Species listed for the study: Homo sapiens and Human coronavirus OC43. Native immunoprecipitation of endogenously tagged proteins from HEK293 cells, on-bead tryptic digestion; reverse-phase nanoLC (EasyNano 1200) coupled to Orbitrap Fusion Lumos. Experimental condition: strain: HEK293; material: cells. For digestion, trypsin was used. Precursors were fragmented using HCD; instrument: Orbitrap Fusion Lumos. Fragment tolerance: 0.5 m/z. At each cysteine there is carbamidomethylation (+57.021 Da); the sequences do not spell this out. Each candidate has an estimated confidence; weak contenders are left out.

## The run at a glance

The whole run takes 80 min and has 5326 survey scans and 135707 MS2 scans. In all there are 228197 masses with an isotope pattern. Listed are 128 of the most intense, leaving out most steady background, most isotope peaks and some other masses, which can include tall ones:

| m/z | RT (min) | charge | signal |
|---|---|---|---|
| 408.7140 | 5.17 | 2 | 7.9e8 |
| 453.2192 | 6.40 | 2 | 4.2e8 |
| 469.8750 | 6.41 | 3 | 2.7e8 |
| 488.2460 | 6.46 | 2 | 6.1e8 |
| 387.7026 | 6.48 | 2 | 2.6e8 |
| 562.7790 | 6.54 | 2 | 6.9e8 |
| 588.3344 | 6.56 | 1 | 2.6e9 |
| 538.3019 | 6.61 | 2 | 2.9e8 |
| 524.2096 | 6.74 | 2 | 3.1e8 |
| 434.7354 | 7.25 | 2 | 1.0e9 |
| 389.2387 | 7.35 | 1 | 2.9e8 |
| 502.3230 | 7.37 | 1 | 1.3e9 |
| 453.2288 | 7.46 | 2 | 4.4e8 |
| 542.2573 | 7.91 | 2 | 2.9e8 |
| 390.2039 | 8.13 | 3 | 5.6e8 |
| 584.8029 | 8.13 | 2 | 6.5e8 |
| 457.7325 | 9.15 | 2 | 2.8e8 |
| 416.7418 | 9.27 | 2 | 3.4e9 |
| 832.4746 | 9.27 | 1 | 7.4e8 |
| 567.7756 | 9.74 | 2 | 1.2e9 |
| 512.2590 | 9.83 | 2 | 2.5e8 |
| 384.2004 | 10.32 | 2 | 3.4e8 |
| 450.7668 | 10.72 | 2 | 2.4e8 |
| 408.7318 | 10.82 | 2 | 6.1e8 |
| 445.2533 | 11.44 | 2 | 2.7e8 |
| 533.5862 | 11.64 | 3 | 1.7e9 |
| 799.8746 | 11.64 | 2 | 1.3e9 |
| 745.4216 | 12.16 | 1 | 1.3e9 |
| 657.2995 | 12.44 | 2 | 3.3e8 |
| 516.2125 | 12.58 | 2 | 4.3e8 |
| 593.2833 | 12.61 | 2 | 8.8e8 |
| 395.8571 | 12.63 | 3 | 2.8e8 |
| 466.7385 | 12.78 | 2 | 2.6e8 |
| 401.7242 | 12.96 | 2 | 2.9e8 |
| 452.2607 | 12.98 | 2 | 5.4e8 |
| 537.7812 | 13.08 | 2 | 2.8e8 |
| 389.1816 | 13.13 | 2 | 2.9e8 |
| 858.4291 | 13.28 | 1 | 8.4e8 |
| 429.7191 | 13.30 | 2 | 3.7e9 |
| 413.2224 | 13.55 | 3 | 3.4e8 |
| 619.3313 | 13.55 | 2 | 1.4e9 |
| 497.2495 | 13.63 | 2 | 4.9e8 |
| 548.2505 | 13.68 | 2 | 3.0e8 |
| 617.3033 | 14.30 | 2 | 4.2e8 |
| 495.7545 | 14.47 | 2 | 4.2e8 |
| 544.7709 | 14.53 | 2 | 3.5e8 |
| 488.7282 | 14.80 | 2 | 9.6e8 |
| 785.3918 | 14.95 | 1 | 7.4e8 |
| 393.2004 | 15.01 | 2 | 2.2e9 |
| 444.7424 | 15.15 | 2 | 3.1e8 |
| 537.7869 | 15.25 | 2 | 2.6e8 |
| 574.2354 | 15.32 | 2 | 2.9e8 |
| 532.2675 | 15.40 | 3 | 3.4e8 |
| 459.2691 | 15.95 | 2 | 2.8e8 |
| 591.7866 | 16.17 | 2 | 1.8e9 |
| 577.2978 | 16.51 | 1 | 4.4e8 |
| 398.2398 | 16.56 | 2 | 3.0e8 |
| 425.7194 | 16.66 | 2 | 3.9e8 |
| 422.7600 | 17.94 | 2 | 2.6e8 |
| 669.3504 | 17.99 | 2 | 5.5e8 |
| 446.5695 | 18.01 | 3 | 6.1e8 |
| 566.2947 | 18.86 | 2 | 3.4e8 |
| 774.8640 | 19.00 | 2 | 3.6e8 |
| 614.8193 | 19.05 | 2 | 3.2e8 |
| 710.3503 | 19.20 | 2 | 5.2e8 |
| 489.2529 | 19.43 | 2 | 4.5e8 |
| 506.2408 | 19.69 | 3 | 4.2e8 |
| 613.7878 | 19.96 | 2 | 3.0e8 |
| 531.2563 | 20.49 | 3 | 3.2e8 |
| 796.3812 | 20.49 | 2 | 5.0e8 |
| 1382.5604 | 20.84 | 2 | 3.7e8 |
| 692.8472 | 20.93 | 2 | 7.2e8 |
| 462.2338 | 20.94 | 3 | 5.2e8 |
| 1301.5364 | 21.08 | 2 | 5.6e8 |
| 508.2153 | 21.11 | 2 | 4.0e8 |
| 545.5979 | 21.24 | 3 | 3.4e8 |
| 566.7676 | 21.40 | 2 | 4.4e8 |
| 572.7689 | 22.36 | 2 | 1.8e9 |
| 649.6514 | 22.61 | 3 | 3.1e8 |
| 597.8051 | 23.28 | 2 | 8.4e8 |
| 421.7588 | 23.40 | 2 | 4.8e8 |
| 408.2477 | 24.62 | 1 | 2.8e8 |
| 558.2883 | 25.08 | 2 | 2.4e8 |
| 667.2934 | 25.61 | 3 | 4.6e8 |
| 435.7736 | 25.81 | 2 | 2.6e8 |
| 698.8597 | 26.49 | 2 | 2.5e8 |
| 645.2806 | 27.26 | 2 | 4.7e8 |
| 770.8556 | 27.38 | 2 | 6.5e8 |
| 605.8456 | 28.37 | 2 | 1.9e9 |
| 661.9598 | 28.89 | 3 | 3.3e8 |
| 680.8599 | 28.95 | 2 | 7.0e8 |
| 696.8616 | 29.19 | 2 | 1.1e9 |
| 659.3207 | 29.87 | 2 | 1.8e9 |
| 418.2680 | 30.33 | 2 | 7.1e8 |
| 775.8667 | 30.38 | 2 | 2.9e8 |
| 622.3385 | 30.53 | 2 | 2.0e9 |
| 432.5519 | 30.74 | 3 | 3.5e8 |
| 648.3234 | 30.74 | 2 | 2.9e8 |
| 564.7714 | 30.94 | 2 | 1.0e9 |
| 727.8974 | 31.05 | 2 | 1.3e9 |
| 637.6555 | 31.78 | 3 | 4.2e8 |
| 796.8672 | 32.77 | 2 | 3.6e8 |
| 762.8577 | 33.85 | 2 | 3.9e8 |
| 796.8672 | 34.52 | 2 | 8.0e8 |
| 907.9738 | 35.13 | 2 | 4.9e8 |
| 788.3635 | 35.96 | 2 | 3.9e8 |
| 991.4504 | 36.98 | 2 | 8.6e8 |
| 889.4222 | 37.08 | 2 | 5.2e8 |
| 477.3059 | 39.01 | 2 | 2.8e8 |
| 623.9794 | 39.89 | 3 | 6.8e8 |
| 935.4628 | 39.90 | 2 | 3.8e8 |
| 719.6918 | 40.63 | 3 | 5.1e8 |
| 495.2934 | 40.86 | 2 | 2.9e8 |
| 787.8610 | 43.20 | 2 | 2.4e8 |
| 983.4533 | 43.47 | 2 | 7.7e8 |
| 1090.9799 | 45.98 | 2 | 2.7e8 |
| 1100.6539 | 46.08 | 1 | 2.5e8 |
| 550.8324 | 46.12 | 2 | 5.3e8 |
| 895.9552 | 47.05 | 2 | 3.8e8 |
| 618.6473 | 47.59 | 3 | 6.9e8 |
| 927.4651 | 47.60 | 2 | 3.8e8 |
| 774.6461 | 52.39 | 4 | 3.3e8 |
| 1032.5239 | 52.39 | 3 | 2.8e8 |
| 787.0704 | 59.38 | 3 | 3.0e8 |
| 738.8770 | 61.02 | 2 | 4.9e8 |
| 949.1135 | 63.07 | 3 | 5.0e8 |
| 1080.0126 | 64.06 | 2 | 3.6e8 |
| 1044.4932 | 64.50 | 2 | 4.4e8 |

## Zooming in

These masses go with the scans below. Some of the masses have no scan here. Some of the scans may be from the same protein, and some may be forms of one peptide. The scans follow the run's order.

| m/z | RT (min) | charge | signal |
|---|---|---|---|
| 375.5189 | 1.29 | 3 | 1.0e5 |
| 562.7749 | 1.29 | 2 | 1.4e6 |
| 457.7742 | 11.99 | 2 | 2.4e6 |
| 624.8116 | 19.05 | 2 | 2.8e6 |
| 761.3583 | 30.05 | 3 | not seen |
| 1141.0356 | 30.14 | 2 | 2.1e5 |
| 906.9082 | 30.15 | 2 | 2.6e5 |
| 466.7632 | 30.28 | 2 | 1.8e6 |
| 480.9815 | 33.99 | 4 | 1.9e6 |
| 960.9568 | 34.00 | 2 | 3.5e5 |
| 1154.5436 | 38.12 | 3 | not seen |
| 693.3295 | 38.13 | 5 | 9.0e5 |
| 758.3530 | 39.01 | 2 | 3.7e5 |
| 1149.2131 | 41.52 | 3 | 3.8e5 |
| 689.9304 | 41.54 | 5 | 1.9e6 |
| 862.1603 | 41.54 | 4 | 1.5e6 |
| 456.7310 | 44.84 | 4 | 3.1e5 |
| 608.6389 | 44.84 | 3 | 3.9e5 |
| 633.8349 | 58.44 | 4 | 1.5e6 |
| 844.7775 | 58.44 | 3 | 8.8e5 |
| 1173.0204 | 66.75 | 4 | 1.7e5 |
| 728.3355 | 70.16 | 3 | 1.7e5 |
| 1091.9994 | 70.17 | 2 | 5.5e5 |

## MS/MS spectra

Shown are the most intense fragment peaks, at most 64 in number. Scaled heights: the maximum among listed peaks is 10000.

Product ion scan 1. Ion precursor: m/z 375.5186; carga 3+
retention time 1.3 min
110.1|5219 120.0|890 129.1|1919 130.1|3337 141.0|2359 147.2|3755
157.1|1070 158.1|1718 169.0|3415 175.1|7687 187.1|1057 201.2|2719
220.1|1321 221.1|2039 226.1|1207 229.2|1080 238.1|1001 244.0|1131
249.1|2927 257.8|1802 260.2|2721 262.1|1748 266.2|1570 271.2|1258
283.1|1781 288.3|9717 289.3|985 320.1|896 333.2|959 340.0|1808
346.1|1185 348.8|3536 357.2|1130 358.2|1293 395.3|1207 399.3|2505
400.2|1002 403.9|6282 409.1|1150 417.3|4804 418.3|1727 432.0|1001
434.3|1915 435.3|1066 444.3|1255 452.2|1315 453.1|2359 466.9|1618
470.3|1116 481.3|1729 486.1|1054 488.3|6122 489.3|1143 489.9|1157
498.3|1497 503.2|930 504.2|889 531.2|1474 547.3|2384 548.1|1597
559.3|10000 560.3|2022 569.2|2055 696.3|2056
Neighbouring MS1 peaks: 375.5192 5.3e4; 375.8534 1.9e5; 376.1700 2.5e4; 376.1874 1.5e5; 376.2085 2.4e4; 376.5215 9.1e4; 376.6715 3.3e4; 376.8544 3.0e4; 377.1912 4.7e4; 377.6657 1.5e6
Peaks accounted for: 175.1 y1 | 288.3 y2 | 417.3 y3 | 488.3 y4 | 559.3 y5 | 696.3 y6 | 348.8 y6++ | 498.3 y9++ | 187.1 b2 | 157.1 y1-H2O | 399.3 y3-H2O | 169.0 b2-H2O | 283.1 b3-H2O | 271.2 y2-NH3 or y5-H2O++ | 110.1 imm(H) | 418.3 y3 M+1 | 489.3 y4 M+1 | 560.3 y5 M+1
Putative peptide: EGNQHAAELR
Match confidence: 0.99
Protein: Neurofibromin (NF1, P21359)

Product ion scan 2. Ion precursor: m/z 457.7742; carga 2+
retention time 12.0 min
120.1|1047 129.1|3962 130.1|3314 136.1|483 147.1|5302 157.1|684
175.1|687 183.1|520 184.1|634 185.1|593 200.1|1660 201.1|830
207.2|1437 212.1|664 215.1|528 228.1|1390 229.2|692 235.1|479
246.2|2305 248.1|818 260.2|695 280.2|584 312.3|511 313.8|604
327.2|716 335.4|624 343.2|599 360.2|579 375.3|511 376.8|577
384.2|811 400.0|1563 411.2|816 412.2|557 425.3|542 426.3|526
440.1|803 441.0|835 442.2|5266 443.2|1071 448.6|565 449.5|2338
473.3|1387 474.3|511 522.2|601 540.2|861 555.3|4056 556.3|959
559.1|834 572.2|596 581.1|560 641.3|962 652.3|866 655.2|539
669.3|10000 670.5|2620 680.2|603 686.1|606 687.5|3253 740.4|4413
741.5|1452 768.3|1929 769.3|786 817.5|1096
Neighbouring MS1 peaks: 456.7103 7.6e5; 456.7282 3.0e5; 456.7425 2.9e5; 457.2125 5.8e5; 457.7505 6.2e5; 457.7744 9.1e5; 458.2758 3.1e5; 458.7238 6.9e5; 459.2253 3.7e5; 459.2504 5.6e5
Peaks accounted for: 147.1 y1 | 246.2 y2 | 360.2 y3 | 473.3 y4 | 687.5 y6 | 228.1 b2 | 327.2 b3 | 442.2 b4 | 555.3 b5 | 669.3 b6 | 768.3 b7 | 343.2 y3-NH3 | 425.3 b4-NH3 | 652.3 b6-NH3 | 129.1 a1 | 200.1 a2 | 641.3 a6 | 443.2 b4 M+1 | 474.3 y4 M+1 | 556.3 b5 M+1 | 670.5 b6 M+1 | 769.3 b7 M+1
Putative peptide: RAVDLNVK
Match confidence: 0.99
Protein: Mitochondrial intermediate peptidase (MIPEP, Q99797)

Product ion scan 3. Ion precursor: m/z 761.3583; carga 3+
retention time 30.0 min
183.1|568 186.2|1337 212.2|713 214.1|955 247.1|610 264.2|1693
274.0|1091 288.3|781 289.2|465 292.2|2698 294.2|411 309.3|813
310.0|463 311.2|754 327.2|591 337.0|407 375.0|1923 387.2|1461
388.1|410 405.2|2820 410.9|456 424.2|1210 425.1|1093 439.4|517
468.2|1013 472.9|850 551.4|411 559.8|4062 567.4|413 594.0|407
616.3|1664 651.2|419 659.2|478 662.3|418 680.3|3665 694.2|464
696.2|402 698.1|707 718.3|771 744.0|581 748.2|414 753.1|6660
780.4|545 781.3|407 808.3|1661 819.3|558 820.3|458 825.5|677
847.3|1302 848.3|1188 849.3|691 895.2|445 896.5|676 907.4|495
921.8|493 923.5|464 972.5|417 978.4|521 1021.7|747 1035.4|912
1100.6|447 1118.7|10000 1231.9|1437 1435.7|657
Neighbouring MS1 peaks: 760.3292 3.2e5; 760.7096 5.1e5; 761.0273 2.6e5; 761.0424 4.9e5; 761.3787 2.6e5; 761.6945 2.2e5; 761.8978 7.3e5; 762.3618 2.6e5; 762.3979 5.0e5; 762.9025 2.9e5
Peaks accounted for: 405.2 y3 | 825.5 y6 | 896.5 y7 | 1435.7 y12 | 718.3 y12++ | 294.2 b2 | 274.0 b4++ | 309.3 b5++ | 748.2 b6 | 375.0 b6++ | 847.3 b7 | 424.2 b7++ | 472.9 b8++ | 594.0 b10++ | 387.2 y3-H2O | 680.3 y5-NH3 | 808.3 y6-NH3
Putative peptide: HRDHAMVPLEEAAQEYQ(+0.98)EK
Match confidence: 0.45
Other possibilities: HRDHAMVPLEEAAQ(+0.98)EYQEK (prob. 0.35)
Protein: E3 ubiquitin-protein ligase TRIM21 (TRIM21, P19474), if the peptide is right

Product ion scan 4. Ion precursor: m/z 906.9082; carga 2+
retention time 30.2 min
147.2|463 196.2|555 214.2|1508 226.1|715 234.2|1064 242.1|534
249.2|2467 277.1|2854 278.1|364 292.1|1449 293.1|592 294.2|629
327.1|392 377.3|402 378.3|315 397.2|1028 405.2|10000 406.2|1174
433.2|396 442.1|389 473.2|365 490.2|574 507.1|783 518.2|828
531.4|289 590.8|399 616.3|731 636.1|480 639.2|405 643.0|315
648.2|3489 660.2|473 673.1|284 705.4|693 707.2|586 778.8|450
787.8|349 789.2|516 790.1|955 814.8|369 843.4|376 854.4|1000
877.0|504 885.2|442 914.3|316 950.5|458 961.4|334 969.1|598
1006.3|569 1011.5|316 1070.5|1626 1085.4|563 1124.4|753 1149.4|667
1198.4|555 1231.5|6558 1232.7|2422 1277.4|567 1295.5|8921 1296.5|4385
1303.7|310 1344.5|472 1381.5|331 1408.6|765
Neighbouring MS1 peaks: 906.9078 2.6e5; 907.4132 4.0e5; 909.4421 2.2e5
Peaks accounted for: 147.2 y1 | 507.1 y4 | 707.2 y6 | 854.4 y7 | 1070.5 y9 | 1198.4 y10 | 1295.5 y11 | 648.2 y11++ | 1408.6 y12 | 277.1 b2 | 405.2 b3 | 518.2 b4 | 1277.4 y11-H2O | 249.2 a2 | 377.3 a3 | 406.2 b3 M+1 | 1296.5 y11 M+1
Putative peptide: LYQIPQTDM(+15.99)AECAEK
Match confidence: 0.99
Protein: Neurofibromin (NF1, P21359)

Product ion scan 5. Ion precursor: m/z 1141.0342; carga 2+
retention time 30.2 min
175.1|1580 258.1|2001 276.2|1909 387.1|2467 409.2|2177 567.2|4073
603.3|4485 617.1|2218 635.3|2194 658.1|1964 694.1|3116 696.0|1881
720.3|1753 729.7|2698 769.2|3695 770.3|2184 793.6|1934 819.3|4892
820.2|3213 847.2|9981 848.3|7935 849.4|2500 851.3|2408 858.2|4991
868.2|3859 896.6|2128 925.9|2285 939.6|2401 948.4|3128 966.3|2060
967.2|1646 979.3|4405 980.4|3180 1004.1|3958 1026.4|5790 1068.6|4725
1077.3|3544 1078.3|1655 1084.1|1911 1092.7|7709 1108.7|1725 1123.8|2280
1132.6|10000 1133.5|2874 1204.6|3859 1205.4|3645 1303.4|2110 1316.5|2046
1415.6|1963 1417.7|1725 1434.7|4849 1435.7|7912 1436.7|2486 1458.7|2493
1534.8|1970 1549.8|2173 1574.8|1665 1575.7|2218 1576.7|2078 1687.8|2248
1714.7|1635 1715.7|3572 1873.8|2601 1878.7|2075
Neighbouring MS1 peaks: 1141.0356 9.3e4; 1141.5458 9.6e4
Peaks accounted for: 567.2 y4 | 696.0 y5 | 966.3 y8 | 1434.7 y12 | 868.2 y15++ | 409.2 b3 | 617.1 b5 | 847.2 b7 | 694.1 b12++ | 793.6 b14++ | 1714.7 b15 | 939.6 b16++ | 258.1 y2-H2O | 387.1 y3-NH3 | 1417.7 y12-NH3 | 720.3 a6 | 276.2 y2 or b2-H2O
Putative peptide: HRDHAMVPLEEAAQEYQEK
Match confidence: 0.99
Protein: E3 ubiquitin-protein ligase TRIM21 (TRIM21, P19474)

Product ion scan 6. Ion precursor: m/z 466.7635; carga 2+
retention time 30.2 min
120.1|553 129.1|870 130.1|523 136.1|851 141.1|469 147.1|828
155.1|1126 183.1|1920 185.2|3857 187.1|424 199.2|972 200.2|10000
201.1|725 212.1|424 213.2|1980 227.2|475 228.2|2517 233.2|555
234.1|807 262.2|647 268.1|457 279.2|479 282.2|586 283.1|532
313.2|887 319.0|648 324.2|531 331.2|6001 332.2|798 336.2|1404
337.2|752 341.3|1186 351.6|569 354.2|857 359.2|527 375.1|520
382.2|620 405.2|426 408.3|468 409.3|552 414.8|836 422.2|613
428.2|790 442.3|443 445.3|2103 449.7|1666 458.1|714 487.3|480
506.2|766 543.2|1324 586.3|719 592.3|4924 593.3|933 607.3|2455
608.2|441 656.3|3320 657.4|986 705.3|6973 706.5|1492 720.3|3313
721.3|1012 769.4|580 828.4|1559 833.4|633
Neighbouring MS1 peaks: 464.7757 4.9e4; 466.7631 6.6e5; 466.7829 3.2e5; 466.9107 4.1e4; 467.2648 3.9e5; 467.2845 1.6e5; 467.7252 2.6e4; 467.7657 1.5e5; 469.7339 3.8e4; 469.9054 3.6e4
Peaks accounted for: 147.1 y1 | 234.1 y2 | 331.2 y3 | 445.3 y4 | 592.3 y5 | 705.3 y6 | 228.2 b2 | 341.3 b3 | 129.1 y1-H2O | 428.2 y4-NH3 | 324.2 b3-NH3 | 769.4 b7-NH3 | 200.2 a2 | 313.2 a3 or y3-H2O | 120.1 imm(F) | 593.3 y5 M+1 | 706.5 y6 M+1
Putative peptide: NLLFNPSK
Match confidence: 0.99
Protein: Neurofibromin (NF1, P21359)

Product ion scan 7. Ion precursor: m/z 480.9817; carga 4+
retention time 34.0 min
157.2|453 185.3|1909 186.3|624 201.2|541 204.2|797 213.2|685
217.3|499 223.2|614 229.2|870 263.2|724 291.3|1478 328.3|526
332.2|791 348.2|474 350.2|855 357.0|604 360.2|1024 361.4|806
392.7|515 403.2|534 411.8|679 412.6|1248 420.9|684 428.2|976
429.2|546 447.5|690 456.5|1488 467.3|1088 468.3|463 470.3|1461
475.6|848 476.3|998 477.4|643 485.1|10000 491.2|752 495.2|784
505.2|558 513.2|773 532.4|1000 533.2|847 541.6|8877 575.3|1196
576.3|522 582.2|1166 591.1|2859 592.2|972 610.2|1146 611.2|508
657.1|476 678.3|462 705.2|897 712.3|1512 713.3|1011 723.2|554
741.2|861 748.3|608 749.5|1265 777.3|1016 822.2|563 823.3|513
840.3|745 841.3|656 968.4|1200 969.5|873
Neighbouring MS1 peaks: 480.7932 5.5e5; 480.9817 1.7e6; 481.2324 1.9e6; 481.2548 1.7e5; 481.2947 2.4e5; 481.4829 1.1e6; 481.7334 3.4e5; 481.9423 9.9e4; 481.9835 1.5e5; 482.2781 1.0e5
Peaks accounted for: 204.2 y2 | 291.3 y3 | 428.2 y4 | 575.3 y5 | 712.3 y6 | 456.5 y8++ | 968.4 y9 | 485.1 y9++ | 591.1 y11++ | 705.2 y13++ | 470.3 y13+++ | 263.2 b2 | 350.2 b3 | 513.2 b4 | 610.2 b5 | 741.2 b6 | 777.3 y14-H2O++ | 495.2 b4-H2O | 723.2 b6-H2O | 532.4 b10-H2O++ or y10-H2O++ | 541.6 y10++ or b10++ | 576.3 y5 M+1 | 611.2 b5 M+1 | 969.5 y9 M+1
Putative peptide: FDSYPMVLGAQHFHSGK
Match confidence: 0.99
Protein: E3 ubiquitin-protein ligase TRIM21 (TRIM21, P19474)

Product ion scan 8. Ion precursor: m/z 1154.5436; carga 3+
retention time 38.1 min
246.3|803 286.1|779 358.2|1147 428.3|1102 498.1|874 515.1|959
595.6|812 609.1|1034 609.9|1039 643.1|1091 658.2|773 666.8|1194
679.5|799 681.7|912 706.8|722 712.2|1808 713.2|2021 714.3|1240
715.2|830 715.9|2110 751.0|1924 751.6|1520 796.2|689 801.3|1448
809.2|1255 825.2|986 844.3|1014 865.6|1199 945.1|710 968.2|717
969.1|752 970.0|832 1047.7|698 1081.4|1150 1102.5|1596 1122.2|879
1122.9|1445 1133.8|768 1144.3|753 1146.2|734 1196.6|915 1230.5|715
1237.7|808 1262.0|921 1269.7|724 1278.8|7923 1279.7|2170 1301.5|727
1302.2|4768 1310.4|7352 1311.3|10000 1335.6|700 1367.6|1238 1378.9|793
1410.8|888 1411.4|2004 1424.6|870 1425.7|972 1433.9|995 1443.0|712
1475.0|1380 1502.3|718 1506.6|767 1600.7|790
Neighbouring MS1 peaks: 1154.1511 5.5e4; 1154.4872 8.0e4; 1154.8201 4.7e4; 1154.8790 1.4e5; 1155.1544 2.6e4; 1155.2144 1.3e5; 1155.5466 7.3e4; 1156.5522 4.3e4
Relative to scan 7, this peptide measures about 1540.71 Da heavier. Shared peaks include scan 7's y4, y6 and y9.
Peaks accounted for: 428.3 y4 | 712.2 y6 | 968.2 y9 | 1081.4 y10 | 1424.6 y13 | 969.1 y17++ | 1262.0 y22++ | 1310.4 y23++ | 286.1 b3 | 515.1 b5 | 643.1 b6 | 1311.3 b24++ | 1102.5 y19-H2O++ | 498.1 b5-NH3 | 825.2 b8-H2O | 713.2 b7-NH3 or y13++ | 1425.7 y13 M+1
Putative peptide: LGDTQQSIPGNEERFDSYPM(+15.99)VLGAQHFHSGK
Match confidence: 0.90
Protein: E3 ubiquitin-protein ligase TRIM21 (TRIM21, P19474)

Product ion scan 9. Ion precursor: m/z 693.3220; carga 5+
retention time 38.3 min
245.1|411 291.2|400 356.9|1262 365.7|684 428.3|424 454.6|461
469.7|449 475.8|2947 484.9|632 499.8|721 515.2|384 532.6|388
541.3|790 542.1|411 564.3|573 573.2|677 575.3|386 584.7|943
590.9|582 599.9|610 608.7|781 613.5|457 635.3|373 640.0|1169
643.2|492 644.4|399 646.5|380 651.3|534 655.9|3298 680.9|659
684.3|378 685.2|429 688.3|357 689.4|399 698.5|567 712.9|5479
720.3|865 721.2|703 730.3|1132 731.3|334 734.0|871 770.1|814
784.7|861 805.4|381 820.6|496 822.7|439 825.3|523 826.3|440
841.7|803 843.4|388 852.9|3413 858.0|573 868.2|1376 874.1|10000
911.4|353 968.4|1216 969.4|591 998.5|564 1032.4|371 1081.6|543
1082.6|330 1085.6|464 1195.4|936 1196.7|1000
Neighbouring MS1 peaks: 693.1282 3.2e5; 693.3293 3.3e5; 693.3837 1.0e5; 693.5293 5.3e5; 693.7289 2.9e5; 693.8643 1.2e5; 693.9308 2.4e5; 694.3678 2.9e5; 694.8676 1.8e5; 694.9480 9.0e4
Peaks accounted for: 291.2 y3 | 428.3 y4 | 575.3 y5 | 356.9 y6++ | 911.4 y8 | 968.4 y9 | 1081.6 y10 | 712.9 y13++ | 784.7 y20+++ | 841.7 y22+++ | 874.1 y23+++ | 515.2 b5 | 643.2 b6 | 730.3 b7 | 843.4 b8 | 868.2 y23-H2O+++ | 731.3 b7 M+1 | 969.4 y9 M+1 | 1082.6 y10 M+1
Putative peptide: LGDTQQSIPGN(+0.98)EERFDSYPM(+15.99)VLGAQHFHSGK
Match confidence: 0.45
Other possibilities: LGDTQQSIPGNEERFDSYPM(+15.99)VLGAQHFHSGK isolated at M+1 (prob. 0.20); LGDTQQSIPGNEER(+0.98)FDSYPM(+15.99)VLGAQHFHSGK (prob. 0.10); LGDTQQ(+0.98)SIPGNEERFDSYPM(+15.99)VLGAQHFHSGK (prob. 0.05)
Protein: E3 ubiquitin-protein ligase TRIM21 (TRIM21, P19474), if the peptide is right

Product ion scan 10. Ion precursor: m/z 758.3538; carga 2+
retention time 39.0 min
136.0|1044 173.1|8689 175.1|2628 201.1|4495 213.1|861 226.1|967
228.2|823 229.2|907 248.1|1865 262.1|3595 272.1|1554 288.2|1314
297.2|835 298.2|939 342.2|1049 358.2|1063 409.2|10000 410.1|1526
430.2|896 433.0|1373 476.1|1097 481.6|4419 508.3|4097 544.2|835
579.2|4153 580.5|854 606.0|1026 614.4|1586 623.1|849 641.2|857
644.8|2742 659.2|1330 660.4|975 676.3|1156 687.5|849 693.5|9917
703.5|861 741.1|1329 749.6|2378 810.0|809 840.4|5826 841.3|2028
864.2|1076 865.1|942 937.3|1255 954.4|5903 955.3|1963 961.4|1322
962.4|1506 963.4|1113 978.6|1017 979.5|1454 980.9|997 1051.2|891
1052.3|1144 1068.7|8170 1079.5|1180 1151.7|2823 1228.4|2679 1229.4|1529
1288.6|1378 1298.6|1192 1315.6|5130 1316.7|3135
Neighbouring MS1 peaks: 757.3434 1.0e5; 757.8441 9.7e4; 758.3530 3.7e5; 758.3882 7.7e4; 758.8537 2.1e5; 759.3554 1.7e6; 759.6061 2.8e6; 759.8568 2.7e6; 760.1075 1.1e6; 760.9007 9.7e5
Peaks accounted for: 175.1 y1 | 262.1 y2 | 409.2 y3 | 508.3 y4 | 579.2 y5 | 693.5 y6 | 840.4 y7 | 954.4 y8 | 1228.4 y10 | 1315.6 y11 | 201.1 b2 | 288.2 b3 | 676.3 b6 | 937.3 b8 | 430.2 b4-H2O | 544.2 b5-H2O | 659.2 b6-NH3 | 173.1 a2 | 1079.5 a10 | 749.6 parent-H2O++ | 410.1 y3 M+1 | 841.3 y7 M+1 | 955.3 y8 M+1 | 1229.4 y10 M+1 | 1316.7 y11 M+1
Putative peptide: SLSCNNFNAVFSR
Match confidence: 0.99
Protein: Neurofibromin (NF1, P21359)

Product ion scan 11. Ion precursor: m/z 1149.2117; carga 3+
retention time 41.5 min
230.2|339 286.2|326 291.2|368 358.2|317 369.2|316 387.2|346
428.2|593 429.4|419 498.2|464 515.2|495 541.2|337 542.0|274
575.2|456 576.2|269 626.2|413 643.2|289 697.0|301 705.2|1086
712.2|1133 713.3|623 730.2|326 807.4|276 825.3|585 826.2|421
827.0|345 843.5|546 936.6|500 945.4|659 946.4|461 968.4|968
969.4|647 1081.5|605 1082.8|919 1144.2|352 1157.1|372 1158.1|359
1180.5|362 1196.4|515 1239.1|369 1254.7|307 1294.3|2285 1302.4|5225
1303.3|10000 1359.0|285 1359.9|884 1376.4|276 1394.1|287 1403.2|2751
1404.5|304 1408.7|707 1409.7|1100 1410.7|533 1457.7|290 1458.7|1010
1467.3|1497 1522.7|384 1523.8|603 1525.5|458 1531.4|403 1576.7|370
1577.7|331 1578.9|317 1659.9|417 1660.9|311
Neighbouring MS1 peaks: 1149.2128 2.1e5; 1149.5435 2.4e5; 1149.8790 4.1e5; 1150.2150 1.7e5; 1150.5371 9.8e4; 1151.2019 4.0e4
Against scan 8, the neutral mass is about 16.00 Da lighter. Shared peaks include that scan's b5, b6, y4, y6, y9 and y10. Moved by the same mass, divided by the ion's charge: scan 8's b24++ to 1303.3, y13 to 1408.7, y23++ to 1302.4.
Peaks accounted for: 291.2 y3 | 428.2 y4 | 575.2 y5 | 712.2 y6 | 968.4 y9 | 1081.5 y10 | 541.2 y10++ | 1180.5 y11 | 1408.7 y13 | 705.2 y13++ | 1302.4 y23++ | 387.2 b4 | 515.2 b5 | 643.2 b6 | 730.2 b7 | 843.5 b8 | 1303.3 b24++ | 369.2 b4-H2O | 498.2 b5-NH3 | 626.2 b6-NH3 | 969.4 y9 M+1
Putative peptide: LGDTQQSIPGNEERFDSYPMVLGAQHFHSGK
Match confidence: 0.99
Protein: E3 ubiquitin-protein ligase TRIM21 (TRIM21, P19474)

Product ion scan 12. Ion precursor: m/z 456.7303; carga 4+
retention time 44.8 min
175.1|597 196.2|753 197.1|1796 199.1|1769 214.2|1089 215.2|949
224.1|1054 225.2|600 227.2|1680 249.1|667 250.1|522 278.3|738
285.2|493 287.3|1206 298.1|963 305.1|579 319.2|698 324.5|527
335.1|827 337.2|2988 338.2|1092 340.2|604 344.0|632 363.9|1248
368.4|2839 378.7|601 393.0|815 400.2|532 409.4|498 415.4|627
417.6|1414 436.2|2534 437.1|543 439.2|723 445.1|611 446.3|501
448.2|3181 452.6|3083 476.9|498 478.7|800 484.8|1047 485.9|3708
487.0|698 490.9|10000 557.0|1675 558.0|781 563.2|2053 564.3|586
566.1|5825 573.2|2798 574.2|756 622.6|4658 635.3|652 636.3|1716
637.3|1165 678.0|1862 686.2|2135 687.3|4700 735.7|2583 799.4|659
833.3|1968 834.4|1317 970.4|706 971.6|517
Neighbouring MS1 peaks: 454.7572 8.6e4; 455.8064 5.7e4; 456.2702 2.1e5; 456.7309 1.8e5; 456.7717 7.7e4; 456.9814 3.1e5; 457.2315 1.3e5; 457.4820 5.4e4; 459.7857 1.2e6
Peaks accounted for: 175.1 y1 | 335.1 y2 | 436.2 y3 | 573.2 y4 | 287.3 y4++ | 686.2 y5 | 833.3 y6 | 970.4 y7 | 485.9 y7++ | 622.6 y9++ | 687.3 y10++ | 735.7 y11++ | 490.9 y11+++ | 224.1 b2-H2O | 337.2 b3-H2O | 563.2 b5-H2O | 214.2 a2 | 566.1 y8++ or y13+++ | 437.1 y3 M+1 | 574.2 y4 M+1 | 834.4 y6 M+1
Putative peptide: QLLPEICHFLHTCR
Match confidence: 0.99
Protein: Neurofibromin (NF1, P21359)

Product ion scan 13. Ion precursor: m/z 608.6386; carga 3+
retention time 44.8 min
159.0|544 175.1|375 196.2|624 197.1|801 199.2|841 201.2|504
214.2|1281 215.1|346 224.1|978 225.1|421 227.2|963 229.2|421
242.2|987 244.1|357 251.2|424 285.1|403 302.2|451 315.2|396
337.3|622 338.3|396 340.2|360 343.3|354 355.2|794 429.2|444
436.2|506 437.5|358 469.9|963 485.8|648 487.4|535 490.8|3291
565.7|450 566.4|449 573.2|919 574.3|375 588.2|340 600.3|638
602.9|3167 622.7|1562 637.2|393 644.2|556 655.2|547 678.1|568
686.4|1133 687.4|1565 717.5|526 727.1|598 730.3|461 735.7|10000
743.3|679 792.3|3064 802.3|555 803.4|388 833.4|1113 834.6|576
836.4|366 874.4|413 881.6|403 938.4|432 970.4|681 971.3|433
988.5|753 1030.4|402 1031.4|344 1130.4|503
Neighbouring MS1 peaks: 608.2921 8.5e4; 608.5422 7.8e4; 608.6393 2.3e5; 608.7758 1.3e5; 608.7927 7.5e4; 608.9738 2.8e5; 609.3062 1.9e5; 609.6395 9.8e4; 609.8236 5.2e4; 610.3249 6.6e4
The same neutral mass as scan 12, in a different charge state and at about the same time. The peaks in common include that scan's y4, y5, y6, y7, y7++, y9++, y11++ and y11+++.
Peaks accounted for: 175.1 y1 | 436.2 y3 | 573.2 y4 | 686.4 y5 | 833.4 y6 | 970.4 y7 | 485.8 y7++ | 1130.4 y8 | 565.7 y8++ | 622.7 y9++ | 735.7 y11++ | 490.8 y11+++ | 792.3 y12++ | 242.2 b2 | 355.2 b3 | 224.1 b2-H2O | 337.3 b3-H2O | 836.4 b7-H2O | 214.2 a2 | 602.9 parent-H2O+++ | 574.3 y4 M+1 | 971.3 y7 M+1
Putative peptide: QLLPEICHFLHTCR
Match confidence: 0.99
Protein: Neurofibromin (NF1, P21359)

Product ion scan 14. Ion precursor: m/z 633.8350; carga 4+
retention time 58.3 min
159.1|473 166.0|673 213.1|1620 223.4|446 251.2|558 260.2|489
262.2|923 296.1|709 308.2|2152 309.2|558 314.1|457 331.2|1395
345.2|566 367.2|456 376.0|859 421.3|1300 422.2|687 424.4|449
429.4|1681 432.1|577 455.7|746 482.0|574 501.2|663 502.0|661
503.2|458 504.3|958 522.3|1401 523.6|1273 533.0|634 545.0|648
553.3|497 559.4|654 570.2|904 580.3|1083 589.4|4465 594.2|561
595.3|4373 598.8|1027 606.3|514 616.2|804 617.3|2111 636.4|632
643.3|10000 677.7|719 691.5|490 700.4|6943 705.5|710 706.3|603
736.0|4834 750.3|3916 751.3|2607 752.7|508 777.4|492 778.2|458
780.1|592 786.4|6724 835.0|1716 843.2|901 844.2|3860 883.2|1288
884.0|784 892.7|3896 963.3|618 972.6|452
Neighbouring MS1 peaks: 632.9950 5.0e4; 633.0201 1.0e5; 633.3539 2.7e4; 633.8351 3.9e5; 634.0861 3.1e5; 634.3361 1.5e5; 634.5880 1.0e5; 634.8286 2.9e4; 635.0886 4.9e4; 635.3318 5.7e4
Peaks accounted for: 331.2 y2 | 843.2 y14++ | 595.3 y15+++ | 308.2 b3 | 421.3 b4 | 522.3 b5 | 750.3 b7 | 376.0 b7++ | 314.1 y2-NH3 | 883.2 y15-H2O++ | 504.3 b5-H2O | 617.3 b6-H2O | 159.1 imm(W)
Putative peptide: AVHITLDPDTANPWLILSEDRR
Match confidence: 0.99
Protein: E3 ubiquitin-protein ligase TRIM21 (TRIM21, P19474)

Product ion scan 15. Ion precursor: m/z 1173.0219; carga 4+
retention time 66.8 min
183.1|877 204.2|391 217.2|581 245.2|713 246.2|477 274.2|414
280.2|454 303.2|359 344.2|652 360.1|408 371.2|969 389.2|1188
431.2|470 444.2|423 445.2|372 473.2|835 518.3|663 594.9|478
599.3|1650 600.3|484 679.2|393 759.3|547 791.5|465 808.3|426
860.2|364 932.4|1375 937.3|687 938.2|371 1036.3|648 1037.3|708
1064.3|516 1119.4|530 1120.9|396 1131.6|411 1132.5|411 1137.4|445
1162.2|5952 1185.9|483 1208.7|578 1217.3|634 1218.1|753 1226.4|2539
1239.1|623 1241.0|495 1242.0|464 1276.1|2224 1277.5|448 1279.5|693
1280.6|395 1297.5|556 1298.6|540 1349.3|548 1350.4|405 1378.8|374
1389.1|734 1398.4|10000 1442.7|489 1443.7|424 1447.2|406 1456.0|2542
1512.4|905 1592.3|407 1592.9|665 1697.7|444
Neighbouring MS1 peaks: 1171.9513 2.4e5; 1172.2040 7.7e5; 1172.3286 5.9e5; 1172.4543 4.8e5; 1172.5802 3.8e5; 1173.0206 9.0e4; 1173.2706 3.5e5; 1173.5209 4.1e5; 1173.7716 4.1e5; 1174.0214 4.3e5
Peaks accounted for: 204.2 y2 | 303.2 y3 | 431.2 y4 | 518.3 y5 | 791.5 y7 | 1442.7 y12 | 1226.4 y21++ | 1349.3 y23++ | 932.4 y24+++ | 679.2 b5 | 808.3 b6 | 937.3 b7 | 1036.3 b8 | 1137.4 b9 | 1297.5 b10 | 1447.2 b24++ | 1119.4 b9-H2O | 1279.5 b10-H2O | 938.2 b7 M+1 | 1280.6 b10-H2O M+1 | 1298.6 b10 M+1 | 1443.7 y12 M+1
Putative peptide: LTM(+15.99)MWEEVTCPICLDPFVEPVSIECGHSFCQECISQVGK
Match confidence: 0.75
Other possibilities: LTMM(+15.99)WEEVTCPICLDPFVEPVSIECGHSFCQECISQVGK (prob. 0.15)
Protein: E3 ubiquitin-protein ligase TRIM21 (TRIM21, P19474)

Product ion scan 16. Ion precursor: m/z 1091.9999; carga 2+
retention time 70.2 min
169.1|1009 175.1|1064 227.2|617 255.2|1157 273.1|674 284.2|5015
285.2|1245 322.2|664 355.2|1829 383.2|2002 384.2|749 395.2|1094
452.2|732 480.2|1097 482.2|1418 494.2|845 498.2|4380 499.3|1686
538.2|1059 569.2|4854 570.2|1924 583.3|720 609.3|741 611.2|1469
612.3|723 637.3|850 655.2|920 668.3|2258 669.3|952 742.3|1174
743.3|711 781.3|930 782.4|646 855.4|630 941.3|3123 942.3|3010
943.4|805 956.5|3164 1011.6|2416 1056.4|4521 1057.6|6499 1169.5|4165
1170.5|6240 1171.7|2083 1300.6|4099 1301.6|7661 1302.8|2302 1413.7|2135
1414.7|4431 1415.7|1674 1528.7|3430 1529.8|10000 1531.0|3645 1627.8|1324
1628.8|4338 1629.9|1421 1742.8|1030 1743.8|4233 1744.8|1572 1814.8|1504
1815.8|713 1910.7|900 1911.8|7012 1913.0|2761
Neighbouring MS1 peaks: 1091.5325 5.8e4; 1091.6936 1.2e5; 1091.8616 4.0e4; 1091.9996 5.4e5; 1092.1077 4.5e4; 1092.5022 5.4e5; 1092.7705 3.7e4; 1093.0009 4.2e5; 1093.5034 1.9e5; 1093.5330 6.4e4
Peaks accounted for: 175.1 y1 | 322.2 y2 | 482.2 y3 | 569.2 y4 | 668.3 y5 | 781.3 y6 | 941.3 y7 | 1056.4 y8 | 1169.5 y9 | 1300.6 y10 | 1413.7 y11 | 1528.7 y12 | 1627.8 y13 | 1742.8 y14 | 1910.7 y16 | 273.1 b3 | 655.2 b7 | 255.2 b3-H2O | 538.2 b6-H2O | 637.3 b7-H2O | 742.3 a8 | 855.4 a9 | 570.2 y4 M+1 | 669.3 y5 M+1
Putative peptide: GSQPADVDLMIDCLVSCFR
Match confidence: 0.99
Protein: Neurofibromin (NF1, P21359)

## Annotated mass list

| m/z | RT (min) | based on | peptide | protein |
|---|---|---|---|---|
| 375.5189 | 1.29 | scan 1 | EGNQHAAELR | NF1 |
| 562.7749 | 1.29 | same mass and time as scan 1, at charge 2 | EGNQHAAELR | NF1 |
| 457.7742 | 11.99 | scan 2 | RAVDLNVK | MIPEP |
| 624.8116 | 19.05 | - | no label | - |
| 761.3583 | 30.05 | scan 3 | HRDHAMVPLEEAAQEYQ(+0.98)EK (only a guess) | TRIM21, if the peptide is right |
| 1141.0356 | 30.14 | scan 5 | HRDHAMVPLEEAAQEYQEK | TRIM21 |
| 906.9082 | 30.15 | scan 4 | LYQIPQTDM(+15.99)AECAEK | NF1 |
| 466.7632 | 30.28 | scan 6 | NLLFNPSK | NF1 |
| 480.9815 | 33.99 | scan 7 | FDSYPMVLGAQHFHSGK | TRIM21 |
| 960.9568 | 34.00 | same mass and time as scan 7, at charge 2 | FDSYPMVLGAQHFHSGK | TRIM21 |
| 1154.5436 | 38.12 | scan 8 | LGDTQQSIPGNEERFDSYPM(+15.99)VLGAQHFHSGK | TRIM21 |
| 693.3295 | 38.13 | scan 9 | LGDTQQSIPGN(+0.98)EERFDSYPM(+15.99)VLGAQHFHSGK (only a guess) | TRIM21, if the peptide is right |
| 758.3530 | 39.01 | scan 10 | SLSCNNFNAVFSR | NF1 |
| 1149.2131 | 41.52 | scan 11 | LGDTQQSIPGNEERFDSYPMVLGAQHFHSGK | TRIM21 |
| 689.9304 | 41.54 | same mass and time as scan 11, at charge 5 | LGDTQQSIPGNEERFDSYPMVLGAQHFHSGK | TRIM21 |
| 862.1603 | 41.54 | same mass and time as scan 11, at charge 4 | LGDTQQSIPGNEERFDSYPMVLGAQHFHSGK | TRIM21 |
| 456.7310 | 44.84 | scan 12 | QLLPEICHFLHTCR | NF1 |
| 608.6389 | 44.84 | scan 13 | QLLPEICHFLHTCR | NF1 |
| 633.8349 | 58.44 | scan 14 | AVHITLDPDTANPWLILSEDRR | TRIM21 |
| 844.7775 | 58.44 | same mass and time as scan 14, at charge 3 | AVHITLDPDTANPWLILSEDRR | TRIM21 |
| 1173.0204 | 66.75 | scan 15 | LTM(+15.99)MWEEVTCPICLDPFVEPVSIECGHSFCQECISQVGK (site uncertain) | TRIM21 |
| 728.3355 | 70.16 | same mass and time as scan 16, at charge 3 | GSQPADVDLMIDCLVSCFR | NF1 |
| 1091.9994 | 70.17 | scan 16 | GSQPADVDLMIDCLVSCFR | NF1 |

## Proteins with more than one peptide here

- Scans 1, 4, 6, 10, 12, 13 and 16: 6 peptides of Neurofibromin (NF1, P21359). These scans cover residues 112-135, 144-156, 234-248, 355-362 and 367-385 of its 2839 residues.
- Scans 5, 7, 8, 11, 14 and 15: 5 peptides of E3 ubiquitin-protein ligase TRIM21 (TRIM21, P19474). These scans cover residues 7-45, 120-138, 286-307 and 311-341 of its 475 residues. Scans 3 and 9 may belong here too.